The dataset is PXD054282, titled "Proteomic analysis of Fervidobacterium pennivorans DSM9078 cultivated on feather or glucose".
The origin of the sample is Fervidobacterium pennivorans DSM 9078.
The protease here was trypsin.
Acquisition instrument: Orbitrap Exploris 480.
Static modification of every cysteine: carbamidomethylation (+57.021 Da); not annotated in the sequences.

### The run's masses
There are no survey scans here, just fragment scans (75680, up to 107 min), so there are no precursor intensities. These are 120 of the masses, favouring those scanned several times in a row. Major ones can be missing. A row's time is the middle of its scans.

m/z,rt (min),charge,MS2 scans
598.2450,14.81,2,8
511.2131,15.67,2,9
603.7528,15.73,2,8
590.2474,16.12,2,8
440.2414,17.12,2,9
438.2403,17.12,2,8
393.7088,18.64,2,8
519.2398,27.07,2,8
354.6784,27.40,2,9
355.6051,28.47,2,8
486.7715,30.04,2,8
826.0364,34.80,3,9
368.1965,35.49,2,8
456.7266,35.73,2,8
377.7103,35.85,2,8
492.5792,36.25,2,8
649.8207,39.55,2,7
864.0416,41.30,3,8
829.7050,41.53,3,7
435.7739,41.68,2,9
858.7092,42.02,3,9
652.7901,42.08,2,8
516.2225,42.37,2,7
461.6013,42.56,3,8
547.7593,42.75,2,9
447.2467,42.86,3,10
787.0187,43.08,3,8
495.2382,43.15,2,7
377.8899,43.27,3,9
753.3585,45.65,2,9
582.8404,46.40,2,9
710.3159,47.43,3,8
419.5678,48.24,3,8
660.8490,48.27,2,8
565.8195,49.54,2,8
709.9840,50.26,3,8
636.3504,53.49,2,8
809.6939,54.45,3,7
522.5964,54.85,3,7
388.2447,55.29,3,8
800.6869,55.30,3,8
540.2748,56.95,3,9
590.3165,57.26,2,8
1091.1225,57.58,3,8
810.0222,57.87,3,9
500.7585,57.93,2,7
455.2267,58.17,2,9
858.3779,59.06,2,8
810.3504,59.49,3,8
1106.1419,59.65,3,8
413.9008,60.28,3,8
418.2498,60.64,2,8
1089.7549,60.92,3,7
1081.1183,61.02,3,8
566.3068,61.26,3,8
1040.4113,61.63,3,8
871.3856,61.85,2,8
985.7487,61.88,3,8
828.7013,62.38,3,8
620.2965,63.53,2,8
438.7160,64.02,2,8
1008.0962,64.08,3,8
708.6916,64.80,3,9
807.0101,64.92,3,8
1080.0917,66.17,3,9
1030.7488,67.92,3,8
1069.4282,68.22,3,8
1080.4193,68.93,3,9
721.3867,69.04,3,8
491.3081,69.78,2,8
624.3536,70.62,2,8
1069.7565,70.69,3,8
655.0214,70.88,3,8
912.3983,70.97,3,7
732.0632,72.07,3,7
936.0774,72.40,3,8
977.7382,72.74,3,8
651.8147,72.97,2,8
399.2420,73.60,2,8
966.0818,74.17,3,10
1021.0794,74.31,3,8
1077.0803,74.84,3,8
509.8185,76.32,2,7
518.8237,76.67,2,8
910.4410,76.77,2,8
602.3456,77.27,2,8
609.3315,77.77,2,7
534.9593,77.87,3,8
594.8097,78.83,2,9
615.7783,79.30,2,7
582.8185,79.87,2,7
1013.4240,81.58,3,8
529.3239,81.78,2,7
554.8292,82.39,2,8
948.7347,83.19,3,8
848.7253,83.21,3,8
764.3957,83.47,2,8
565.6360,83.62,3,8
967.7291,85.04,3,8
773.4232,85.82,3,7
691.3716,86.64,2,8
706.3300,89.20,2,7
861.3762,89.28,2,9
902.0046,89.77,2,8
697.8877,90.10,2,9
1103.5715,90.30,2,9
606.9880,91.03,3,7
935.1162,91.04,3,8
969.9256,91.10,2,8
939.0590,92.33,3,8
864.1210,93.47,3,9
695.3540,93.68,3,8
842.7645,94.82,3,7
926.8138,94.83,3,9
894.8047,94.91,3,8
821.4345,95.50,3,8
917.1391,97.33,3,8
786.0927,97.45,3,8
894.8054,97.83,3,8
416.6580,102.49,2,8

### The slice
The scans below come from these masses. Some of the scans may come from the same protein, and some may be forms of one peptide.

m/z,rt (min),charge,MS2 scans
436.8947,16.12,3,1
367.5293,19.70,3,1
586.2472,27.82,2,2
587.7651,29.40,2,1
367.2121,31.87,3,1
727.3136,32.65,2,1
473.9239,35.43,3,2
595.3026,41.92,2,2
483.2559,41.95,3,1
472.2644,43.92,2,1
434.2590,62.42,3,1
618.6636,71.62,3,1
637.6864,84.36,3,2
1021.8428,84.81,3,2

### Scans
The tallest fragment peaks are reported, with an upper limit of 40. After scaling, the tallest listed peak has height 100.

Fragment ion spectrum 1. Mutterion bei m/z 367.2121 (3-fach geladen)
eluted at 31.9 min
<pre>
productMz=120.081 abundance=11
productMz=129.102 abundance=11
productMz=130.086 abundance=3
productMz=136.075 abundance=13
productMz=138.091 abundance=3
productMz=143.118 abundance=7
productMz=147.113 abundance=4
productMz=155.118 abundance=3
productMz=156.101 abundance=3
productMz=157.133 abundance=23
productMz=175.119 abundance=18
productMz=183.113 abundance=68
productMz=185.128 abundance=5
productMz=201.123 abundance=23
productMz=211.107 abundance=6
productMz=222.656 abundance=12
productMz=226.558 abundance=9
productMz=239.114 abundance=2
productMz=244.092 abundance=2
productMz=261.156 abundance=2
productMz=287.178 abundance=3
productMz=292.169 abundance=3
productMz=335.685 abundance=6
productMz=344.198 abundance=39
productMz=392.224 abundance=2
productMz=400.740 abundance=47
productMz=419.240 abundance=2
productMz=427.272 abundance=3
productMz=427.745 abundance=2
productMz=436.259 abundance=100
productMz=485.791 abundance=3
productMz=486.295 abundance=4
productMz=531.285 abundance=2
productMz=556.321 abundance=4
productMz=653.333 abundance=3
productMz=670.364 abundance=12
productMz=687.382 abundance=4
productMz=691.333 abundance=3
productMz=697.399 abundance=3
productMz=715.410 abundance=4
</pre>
Sequences that fit:
* EVALNELRR - 99%
Peaks accounted for: 157.133: AL-CO internal; 175.119: y1; 185.128: AL internal; 201.123: a2; 211.107: b2-H2O; 222.656: y3^2; 244.092: NE internal; 287.178: y4^2; 335.685: y5-NH3^2; 344.198: y5^2; 392.224: y6-NH3^2; 400.740: y6^2; 427.745: y7-NH3^2; 436.259: y7^2; 485.791: y8^2; 486.295: y8^2 isotope; 556.321: y4-NH3; 670.364: y5-NH3

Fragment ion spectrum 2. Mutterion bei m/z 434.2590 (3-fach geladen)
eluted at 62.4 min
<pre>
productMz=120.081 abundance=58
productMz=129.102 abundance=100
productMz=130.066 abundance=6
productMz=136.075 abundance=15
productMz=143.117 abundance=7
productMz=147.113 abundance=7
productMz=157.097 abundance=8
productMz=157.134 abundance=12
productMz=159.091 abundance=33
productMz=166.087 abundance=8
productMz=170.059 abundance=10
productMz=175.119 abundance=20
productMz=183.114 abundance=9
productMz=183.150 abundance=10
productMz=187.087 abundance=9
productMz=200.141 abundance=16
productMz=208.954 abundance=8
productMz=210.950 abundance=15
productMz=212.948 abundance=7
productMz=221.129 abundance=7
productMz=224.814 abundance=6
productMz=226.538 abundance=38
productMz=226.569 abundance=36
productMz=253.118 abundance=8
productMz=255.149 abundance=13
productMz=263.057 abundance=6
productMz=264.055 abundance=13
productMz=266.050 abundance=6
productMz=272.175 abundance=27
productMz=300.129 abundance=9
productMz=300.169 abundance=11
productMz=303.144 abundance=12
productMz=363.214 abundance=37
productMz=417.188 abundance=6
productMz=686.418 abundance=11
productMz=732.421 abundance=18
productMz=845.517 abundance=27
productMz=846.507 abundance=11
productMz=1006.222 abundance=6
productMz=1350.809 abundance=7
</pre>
Sequences that fit: no peptide assigned

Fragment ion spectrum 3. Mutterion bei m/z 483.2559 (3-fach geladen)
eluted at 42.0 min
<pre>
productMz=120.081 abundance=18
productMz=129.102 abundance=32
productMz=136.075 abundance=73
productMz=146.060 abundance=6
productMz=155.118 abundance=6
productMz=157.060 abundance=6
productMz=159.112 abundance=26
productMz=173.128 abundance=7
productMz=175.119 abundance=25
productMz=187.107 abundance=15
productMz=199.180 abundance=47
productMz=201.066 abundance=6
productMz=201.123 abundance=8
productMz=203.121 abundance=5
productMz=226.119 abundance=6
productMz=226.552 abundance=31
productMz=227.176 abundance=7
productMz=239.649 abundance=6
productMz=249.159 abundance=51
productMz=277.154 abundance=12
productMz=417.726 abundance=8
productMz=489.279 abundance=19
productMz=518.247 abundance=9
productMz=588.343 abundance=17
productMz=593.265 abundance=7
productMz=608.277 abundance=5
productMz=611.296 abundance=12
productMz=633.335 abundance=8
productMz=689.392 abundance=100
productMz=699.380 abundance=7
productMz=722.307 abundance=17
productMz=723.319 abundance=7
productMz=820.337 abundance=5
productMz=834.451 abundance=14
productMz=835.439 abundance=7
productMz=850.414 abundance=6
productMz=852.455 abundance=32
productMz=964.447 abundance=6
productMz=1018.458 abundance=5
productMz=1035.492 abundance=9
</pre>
Sequences that fit:
* LISVANKEEW[+31.9898]AR - 85%
* something unlisted - 15%
Peaks accounted for: 175.119: y1; 199.180: a2; 227.176: b2; 518.247: y8^2; 593.265: y4; 611.296: y10^2; 722.307: y5; 850.414: y6; 964.447: y7; 1018.458: y8-NH3; 1035.492: y8

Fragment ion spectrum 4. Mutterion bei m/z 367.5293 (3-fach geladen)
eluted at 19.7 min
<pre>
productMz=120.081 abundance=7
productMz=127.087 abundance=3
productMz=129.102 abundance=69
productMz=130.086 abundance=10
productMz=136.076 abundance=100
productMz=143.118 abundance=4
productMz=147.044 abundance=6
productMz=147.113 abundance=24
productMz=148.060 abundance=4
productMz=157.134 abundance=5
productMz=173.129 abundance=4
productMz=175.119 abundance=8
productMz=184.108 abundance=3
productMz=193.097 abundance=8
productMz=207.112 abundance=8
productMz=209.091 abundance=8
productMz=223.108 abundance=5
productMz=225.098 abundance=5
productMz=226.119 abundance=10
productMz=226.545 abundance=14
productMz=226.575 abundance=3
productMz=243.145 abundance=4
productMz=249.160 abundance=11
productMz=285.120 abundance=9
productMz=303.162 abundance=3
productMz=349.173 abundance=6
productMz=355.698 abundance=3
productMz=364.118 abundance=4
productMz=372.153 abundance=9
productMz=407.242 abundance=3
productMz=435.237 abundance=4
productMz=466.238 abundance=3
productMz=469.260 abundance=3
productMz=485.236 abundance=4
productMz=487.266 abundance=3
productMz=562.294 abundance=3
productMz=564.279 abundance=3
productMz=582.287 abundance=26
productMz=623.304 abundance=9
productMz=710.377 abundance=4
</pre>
Sequences that fit:
* YLNKPLSHE - 99%
Peaks accounted for: 136.076: imm(Y); 148.060: y1; 225.098: SH internal; 243.145: NK internal; 249.160: a2; 285.120: y2; 355.698: y6^2; 372.153: y3; 435.237: PLSH internal; 469.260: y8^2; 485.236: y4; 564.279: y5-H2O; 582.287: y5; 710.377: y6

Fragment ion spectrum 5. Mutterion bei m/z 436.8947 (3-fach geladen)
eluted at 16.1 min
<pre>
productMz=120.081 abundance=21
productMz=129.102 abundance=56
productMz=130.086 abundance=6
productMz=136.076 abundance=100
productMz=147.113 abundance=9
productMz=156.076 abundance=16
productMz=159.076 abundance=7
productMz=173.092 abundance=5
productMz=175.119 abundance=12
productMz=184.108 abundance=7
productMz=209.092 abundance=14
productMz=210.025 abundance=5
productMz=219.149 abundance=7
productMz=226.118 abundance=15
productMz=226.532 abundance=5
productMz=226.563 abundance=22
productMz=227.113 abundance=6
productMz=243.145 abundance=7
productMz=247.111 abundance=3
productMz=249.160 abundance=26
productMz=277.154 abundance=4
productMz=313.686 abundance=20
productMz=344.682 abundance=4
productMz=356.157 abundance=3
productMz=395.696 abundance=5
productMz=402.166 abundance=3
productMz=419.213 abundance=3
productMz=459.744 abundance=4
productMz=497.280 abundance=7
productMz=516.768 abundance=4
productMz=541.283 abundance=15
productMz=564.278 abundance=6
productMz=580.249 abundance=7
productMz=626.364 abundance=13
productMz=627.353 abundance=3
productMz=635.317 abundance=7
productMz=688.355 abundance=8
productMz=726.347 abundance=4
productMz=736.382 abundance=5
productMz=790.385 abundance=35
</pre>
Compared with scan 4, this peptide measures about 208.10 Da heavier. Shifted by that mass, divided by the ion's charge: scan 4's y1 to 356.157 (y3 here), y3 to 580.249 (y5 here), y5 to 790.385 (y7 here), y6^2 to 459.744 (y8^2 here).
Sequences that fit:
* YLNKPLSHEAH - 99%
Peaks accounted for: 136.076: imm(Y); 156.076: y1; 227.113: y2; 243.145: NK internal; 247.111: y4^2; 249.160: a2; 277.154: b2; 356.157: y3; 395.696: y7^2; 459.744: y8^2; 516.768: y9^2; 564.278: PLSHE internal; 580.249: y5; 635.317: PLSHEA internal; 790.385: y7

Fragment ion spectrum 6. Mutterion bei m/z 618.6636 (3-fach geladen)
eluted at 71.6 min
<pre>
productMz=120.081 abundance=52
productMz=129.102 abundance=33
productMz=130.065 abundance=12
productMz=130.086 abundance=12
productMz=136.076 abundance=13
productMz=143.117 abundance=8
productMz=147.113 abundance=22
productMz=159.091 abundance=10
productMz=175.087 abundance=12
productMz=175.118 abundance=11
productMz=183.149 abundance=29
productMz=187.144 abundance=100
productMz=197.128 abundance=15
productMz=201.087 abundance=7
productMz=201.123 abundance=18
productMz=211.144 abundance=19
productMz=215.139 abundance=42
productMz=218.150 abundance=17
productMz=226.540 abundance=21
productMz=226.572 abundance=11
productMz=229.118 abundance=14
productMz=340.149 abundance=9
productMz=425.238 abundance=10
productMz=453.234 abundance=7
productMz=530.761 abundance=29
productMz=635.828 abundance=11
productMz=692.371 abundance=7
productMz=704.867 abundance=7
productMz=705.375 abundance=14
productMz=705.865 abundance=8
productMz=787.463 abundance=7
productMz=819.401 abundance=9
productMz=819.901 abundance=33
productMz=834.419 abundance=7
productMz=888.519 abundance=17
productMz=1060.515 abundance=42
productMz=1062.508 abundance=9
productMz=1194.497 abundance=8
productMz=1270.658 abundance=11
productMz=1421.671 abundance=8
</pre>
Sequences that fit:
* EIDILPLPEESEDKVK - 90%
Peaks accounted for: 129.102: y1-H2O; 130.086: y1-NH3; 147.113: y1; 215.139: a2; 340.149: b3-H2O; 453.234: b4-H2O; 530.761: y9^2; 635.828: y11^2; 692.371: y12^2; 705.375: y6; 834.419: y7; 1060.515: y9; 1270.658: y11

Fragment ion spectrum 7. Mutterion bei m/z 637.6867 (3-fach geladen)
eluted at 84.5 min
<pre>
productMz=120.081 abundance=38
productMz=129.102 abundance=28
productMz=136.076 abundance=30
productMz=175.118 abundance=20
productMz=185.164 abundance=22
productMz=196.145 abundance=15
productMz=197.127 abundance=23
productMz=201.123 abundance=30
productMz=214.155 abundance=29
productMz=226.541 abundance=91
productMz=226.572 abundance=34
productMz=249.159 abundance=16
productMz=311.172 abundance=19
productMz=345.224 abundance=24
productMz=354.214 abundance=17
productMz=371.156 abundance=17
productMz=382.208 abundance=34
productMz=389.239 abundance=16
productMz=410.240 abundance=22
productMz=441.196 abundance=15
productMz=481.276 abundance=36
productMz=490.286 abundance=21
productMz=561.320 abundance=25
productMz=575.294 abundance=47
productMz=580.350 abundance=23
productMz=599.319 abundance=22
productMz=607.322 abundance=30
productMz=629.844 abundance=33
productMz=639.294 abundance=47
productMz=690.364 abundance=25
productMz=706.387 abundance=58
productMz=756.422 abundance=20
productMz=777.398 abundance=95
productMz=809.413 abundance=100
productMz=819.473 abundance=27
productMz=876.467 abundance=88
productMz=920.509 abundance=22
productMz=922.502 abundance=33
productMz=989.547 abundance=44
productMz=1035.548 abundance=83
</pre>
Sequences that fit:
* APNVVVNDIIVSEATIEK - 99%
Peaks accounted for: 129.102: y1-H2O; 311.172: PNV internal; 354.214: a4; 382.208: b4; 389.239: y3; 410.240: PNVV internal; 481.276: b5; 490.286: y4; 561.320: y5; 580.350: b6; 690.364: y6; 756.422: y14-H2O^2; 777.398: y7; 809.413: b8; 876.467: y8; 920.509: y17^2; 922.502: b9; 989.547: y9

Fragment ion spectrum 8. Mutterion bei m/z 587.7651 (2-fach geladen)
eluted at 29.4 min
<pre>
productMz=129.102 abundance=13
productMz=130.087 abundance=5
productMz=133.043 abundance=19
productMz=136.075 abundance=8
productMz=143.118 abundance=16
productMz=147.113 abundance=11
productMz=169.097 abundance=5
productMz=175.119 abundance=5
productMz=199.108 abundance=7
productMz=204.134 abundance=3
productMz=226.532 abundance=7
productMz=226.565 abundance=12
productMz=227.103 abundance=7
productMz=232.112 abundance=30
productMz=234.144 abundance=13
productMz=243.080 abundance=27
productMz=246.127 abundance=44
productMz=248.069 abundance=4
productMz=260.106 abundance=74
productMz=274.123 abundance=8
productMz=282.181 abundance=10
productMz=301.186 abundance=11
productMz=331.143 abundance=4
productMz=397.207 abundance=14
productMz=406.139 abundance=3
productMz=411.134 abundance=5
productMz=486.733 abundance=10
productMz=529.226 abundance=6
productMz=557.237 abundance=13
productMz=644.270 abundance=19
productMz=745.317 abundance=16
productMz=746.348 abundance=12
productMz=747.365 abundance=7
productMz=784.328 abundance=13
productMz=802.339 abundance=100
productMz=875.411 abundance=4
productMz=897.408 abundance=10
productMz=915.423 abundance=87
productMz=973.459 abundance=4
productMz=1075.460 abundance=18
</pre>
Sequences that fit:
* VCLGTSCYSK - 99%
Peaks accounted for: 129.102: y1-H2O; 130.087: y1-NH3; 133.043: imm(C(cam)); 136.075: imm(Y); 147.113: y1; 232.112: a2; 234.144: y2; 246.127: CL-CO internal; 248.069: SC internal; 260.106: b2; 274.123: CL internal; 331.143: CLG internal; 397.207: y3; 406.139: GTSC internal; 411.134: SCY internal; 529.226: y9-H2O^2; 557.237: y4; 644.270: y5; 745.317: y6; 784.328: y7-H2O; 802.339: y7; 897.408: y8-H2O; 915.423: y8; 1075.460: y9

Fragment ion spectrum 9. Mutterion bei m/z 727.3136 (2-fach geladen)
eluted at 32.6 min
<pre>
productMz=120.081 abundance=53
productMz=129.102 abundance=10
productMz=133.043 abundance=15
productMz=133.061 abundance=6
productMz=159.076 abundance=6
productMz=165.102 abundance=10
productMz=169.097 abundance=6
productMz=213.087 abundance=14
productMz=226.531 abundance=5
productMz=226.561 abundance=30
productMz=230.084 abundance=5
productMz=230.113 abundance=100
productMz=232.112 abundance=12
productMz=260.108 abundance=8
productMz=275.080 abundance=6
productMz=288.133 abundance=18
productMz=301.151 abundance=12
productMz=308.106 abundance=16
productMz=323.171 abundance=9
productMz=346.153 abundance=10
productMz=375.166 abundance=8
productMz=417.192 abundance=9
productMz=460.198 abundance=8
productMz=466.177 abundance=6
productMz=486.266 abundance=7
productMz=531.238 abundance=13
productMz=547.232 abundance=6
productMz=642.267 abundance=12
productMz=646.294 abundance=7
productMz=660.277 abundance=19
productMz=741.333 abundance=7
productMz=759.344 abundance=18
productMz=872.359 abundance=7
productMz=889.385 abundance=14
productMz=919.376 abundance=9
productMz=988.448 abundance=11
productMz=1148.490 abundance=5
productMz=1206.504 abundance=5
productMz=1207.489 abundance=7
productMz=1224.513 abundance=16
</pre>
Sequences that fit:
* GTFCVENCGKAPN - 99%
Peaks accounted for: 120.081: imm(F); 133.043: imm(C(cam)); 133.061: y1; 159.076: b2; 169.097: AP internal; 213.087: y2-NH3; 230.113: y2; 232.112: CV-CO internal; 260.108: CV internal; 275.080: NC internal; 288.133: b3-H2O; 301.151: y3; 308.106: FC internal; 346.153: CGK internal; 417.192: CGKA internal; 460.198: NCGK internal; 466.177: b4; 486.266: y5; 547.232: b5-H2O; 646.294: y6; 872.359: y8-NH3; 889.385: y8; 988.448: y9; 1148.490: y10; 1206.504: b11-H2O; 1207.489: b11-NH3; 1224.513: b11

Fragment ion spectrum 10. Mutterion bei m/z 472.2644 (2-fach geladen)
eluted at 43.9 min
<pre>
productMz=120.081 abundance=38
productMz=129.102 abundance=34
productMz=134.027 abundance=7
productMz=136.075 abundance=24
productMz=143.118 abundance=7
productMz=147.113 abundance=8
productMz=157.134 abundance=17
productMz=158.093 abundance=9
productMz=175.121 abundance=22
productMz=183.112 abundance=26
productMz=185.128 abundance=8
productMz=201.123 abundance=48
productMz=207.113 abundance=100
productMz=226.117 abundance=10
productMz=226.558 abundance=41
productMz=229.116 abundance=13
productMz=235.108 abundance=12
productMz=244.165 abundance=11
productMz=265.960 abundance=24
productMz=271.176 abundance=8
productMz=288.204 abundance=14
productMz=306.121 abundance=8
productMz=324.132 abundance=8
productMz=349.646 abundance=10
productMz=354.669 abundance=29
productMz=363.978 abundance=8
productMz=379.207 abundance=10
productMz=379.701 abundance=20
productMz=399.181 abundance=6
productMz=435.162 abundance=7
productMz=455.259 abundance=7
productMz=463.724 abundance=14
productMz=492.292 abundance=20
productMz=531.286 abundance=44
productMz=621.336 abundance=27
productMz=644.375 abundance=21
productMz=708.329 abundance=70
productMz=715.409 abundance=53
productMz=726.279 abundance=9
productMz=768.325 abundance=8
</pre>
Sequences that fit:
* EVALNELR - 98%
Peaks accounted for: 158.093: y1-NH3; 175.121: y1; 201.123: a2; 229.116: b2; 271.176: y2-NH3; 288.204: y2; 531.286: y4; 644.375: y5; 715.409: y6

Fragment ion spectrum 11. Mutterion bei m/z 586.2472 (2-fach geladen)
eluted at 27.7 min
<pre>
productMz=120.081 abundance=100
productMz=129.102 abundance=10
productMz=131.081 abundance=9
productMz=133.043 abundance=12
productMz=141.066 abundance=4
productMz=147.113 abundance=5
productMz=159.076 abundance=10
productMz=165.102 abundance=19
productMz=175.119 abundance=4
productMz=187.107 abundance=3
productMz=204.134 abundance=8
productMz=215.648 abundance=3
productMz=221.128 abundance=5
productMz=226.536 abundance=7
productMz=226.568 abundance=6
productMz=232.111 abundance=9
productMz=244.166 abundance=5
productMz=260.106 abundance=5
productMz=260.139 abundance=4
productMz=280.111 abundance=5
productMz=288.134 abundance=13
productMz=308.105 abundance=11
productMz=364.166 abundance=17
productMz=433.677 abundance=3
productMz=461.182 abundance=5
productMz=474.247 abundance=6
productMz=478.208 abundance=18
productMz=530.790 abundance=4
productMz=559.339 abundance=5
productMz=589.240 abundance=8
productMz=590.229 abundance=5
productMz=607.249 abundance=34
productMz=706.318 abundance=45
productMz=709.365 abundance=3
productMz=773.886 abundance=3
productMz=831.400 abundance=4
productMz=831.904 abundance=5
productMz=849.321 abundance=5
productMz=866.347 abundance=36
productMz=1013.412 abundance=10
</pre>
Against scan 9, this peptide measures about 282.13 Da lighter. The peaks in common include that scan's b2. Moved by the same mass: scan 9's y5 to 204.134 (y2 here), y6 to 364.166 (y3 here), y8 to 607.249 (y5 here), y9 to 706.318 (y6 here), y10 to 866.347 (y7 here).
Sequences that fit:
* GTFCVENCGK - 99%
Peaks accounted for: 120.081: imm(F); 129.102: y1-H2O; 131.081: a2; 133.043: imm(C(cam)); 141.066: b2-H2O; 147.113: y1; 159.076: b2; 187.107: y2-NH3; 204.134: y2; 232.111: CV-CO internal; 260.106: CV internal; 280.111: FC-CO internal; 288.134: b3-H2O; 308.105: FC internal; 364.166: y3; 433.677: y7^2; 461.182: y4-NH3; 478.208: y4; 589.240: y5-H2O; 607.249: y5; 706.318: y6; 849.321: y7-NH3; 866.347: y7; 1013.412: y8

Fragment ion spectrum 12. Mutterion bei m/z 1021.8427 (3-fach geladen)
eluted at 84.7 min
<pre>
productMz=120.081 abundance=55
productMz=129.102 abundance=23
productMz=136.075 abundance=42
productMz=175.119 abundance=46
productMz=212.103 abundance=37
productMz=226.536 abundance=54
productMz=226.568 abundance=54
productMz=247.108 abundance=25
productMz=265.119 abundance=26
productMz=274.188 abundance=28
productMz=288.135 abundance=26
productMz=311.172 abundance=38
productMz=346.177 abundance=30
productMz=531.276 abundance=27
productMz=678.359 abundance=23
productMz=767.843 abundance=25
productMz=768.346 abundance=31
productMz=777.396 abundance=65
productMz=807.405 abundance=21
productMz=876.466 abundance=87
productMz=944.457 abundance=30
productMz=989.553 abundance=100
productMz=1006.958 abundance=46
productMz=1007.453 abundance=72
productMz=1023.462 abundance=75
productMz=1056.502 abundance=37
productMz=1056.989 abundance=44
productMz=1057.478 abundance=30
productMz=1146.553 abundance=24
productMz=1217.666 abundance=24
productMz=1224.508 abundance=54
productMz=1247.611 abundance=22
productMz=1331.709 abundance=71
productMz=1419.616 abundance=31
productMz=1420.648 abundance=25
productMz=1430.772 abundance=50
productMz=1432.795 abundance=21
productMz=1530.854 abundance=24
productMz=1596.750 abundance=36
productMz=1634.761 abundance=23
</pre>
Compared with scan 7, this peptide measures about 1152.47 Da heavier. The peaks in common include that scan's y7, y8 and y9.
Sequences that fit:
* GTFCVENCGKAPNVVVNDIIVSEATIEK - 90%
Peaks accounted for: 120.081: imm(F); 129.102: y1-H2O; 288.135: b3-H2O; 311.172: PNV internal; 767.843: b14^2; 768.346: b14^2 isotope; 777.396: y7; 876.466: y8; 989.553: y9; 1217.666: y11; 1224.508: b11; 1331.709: y12; 1430.772: y13
Another precursor seems to contribute: YTVADWTIVGGTYNTGDTTTHEFGAEVR/3 at m/z 1021.14, with 175.119: y1; 265.119: b2; 274.188: y2; 678.359: y6; 807.405: y7; 944.457: y8; 1146.553: y10

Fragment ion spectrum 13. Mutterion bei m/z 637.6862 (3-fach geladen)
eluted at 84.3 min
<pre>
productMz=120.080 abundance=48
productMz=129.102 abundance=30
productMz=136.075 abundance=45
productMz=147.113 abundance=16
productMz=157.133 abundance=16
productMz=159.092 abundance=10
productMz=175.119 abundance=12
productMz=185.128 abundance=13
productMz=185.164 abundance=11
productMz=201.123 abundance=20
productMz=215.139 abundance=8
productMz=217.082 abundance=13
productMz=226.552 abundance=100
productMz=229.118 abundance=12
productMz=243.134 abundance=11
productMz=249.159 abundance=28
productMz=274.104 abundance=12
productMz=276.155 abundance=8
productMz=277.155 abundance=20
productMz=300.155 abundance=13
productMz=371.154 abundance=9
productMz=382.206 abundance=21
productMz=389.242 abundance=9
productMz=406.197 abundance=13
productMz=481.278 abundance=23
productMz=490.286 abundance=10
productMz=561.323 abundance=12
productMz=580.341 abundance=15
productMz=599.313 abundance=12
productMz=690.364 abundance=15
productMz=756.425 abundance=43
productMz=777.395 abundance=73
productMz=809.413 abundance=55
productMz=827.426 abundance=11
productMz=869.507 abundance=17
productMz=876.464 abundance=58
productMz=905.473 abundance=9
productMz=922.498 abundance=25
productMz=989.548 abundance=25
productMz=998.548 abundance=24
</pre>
Same precursor as scan 7 and at about the same time. The peaks in common include scan 7's b9, y3, y4, y5, y6, y7, y8 and y9.
Sequences that fit:
* APNVVVNDIIVSEATIEK - 99%
Peaks accounted for: 129.102: y1-H2O; 147.113: y1; 201.123: DI-CO internal; 215.139: TI internal; 217.082: SE internal; 229.118: DI internal; 243.134: IE internal; 276.155: y2; 382.206: b4; 389.242: y3; 481.278: b5; 490.286: y4; 561.323: y5; 580.341: b6; 690.364: y6; 756.425: y14-H2O^2; 777.395: y7; 809.413: b8; 876.464: y8; 905.473: b9-NH3; 922.498: b9; 989.548: y9

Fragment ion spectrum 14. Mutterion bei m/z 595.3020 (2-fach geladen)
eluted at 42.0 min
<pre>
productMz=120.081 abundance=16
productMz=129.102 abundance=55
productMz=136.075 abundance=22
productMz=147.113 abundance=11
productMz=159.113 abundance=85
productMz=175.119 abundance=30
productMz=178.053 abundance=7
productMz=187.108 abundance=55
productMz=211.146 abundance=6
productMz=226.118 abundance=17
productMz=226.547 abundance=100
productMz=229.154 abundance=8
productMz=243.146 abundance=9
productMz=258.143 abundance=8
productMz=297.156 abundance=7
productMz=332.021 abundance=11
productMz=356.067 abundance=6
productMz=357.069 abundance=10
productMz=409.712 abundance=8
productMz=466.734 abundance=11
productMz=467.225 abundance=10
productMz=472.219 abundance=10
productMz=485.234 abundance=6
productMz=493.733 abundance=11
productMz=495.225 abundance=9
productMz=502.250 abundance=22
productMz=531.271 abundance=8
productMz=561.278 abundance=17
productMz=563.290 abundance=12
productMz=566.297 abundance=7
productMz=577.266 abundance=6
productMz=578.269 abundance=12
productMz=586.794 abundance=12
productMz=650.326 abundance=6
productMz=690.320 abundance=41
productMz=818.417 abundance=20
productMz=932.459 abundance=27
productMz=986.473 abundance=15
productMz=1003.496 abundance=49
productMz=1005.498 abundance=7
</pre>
Sequences that fit:
* SVANKEEWAR - 99%
Peaks accounted for: 159.113: a2; 175.119: y1; 187.108: b2; 243.146: NK internal; 258.143: b3; 409.712: y6^2; 466.734: y7^2; 493.733: y8-NH3^2; 502.250: y8^2; 561.278: y4; 586.794: parent-NH3^2; 690.320: y5; 818.417: y6; 932.459: y7; 986.473: y8-NH3; 1003.496: y8

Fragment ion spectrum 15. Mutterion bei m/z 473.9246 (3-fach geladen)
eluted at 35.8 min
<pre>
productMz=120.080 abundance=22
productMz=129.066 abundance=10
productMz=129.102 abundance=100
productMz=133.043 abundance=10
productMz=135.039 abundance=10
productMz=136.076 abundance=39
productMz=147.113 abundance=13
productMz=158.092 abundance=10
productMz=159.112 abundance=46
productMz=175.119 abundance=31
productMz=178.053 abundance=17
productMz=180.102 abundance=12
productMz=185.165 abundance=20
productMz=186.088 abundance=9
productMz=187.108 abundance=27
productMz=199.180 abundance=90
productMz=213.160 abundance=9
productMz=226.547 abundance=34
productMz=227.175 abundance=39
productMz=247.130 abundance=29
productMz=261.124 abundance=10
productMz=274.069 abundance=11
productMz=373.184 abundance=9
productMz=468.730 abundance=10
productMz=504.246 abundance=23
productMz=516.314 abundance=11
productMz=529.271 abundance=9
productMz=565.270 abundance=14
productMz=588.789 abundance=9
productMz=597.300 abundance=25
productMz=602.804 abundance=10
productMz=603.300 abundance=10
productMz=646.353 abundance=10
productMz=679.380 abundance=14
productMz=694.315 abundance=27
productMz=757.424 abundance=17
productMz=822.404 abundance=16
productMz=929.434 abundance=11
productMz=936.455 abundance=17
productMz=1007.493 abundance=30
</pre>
Compared with scan 3, this peptide measures about 27.99 Da lighter. The peaks in common include that scan's b2 and y1. Shifted by that mass: that scan's y4 to 565.270, y5 to 694.315, y6 to 822.404, y7 to 936.455, y8 to 1007.493.
Sequences that fit:
* LISVANKEEW[+3.9949]AR - 85%
* something unlisted - 15%
Peaks accounted for: 158.092: y1-NH3; 175.119: y1; 199.180: a2; 227.175: b2; 468.730: y7^2; 504.246: y8^2; 565.270: y4; 588.789: y10-NH3^2; 597.300: y10^2; 694.315: y5; 822.404: y6; 936.455: y7; 1007.493: y8

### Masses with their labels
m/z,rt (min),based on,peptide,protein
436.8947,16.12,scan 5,YLNKPLSHEAH,"Hydrogenase, Fe-only (H9UBT3)"
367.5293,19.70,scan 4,YLNKPLSHE,"Hydrogenase, Fe-only (H9UBT3)"
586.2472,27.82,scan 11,GTFCVENCGK,"Hydrogenase, Fe-only (H9UBT3)"
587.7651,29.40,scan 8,VCLGTSCYSK,"Hydrogenase, Fe-only (H9UBT3)"
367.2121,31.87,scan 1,EVALNELRR,"Hydrogenase, Fe-only (H9UBT3)"
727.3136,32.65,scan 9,GTFCVENCGKAPN,"Hydrogenase, Fe-only (H9UBT3)"
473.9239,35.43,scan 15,LISVANKEEW[+3.9949]AR,"Hydrogenase, Fe-only (H9UBT3)"
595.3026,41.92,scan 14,SVANKEEWAR,"Hydrogenase, Fe-only (H9UBT3)"
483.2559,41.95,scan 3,LISVANKEEW[+31.9898]AR,"Hydrogenase, Fe-only (H9UBT3)"
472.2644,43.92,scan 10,EVALNELR,"Hydrogenase, Fe-only (H9UBT3)"
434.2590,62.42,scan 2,unknown,-
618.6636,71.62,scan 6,EIDILPLPEESEDKVK,"Hydrogenase, Fe-only (H9UBT3)"
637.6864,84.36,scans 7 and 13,APNVVVNDIIVSEATIEK,"Hydrogenase, Fe-only (H9UBT3)"
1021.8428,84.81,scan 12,GTFCVENCGKAPNVVVNDIIVSEATIEK,"Hydrogenase, Fe-only (H9UBT3)"

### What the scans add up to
- Scans 1, 3, 4, 5, 6, 7, 8, 9, 10, 11, 12, 13, 14 and 15: 12 peptides of Hydrogenase, Fe-only (Ferpe_0862, H9UBT3). These scans cover residues 538-548, 565-580, 583-592, 601-612, 618-645 and 648-656 of its 668 residues.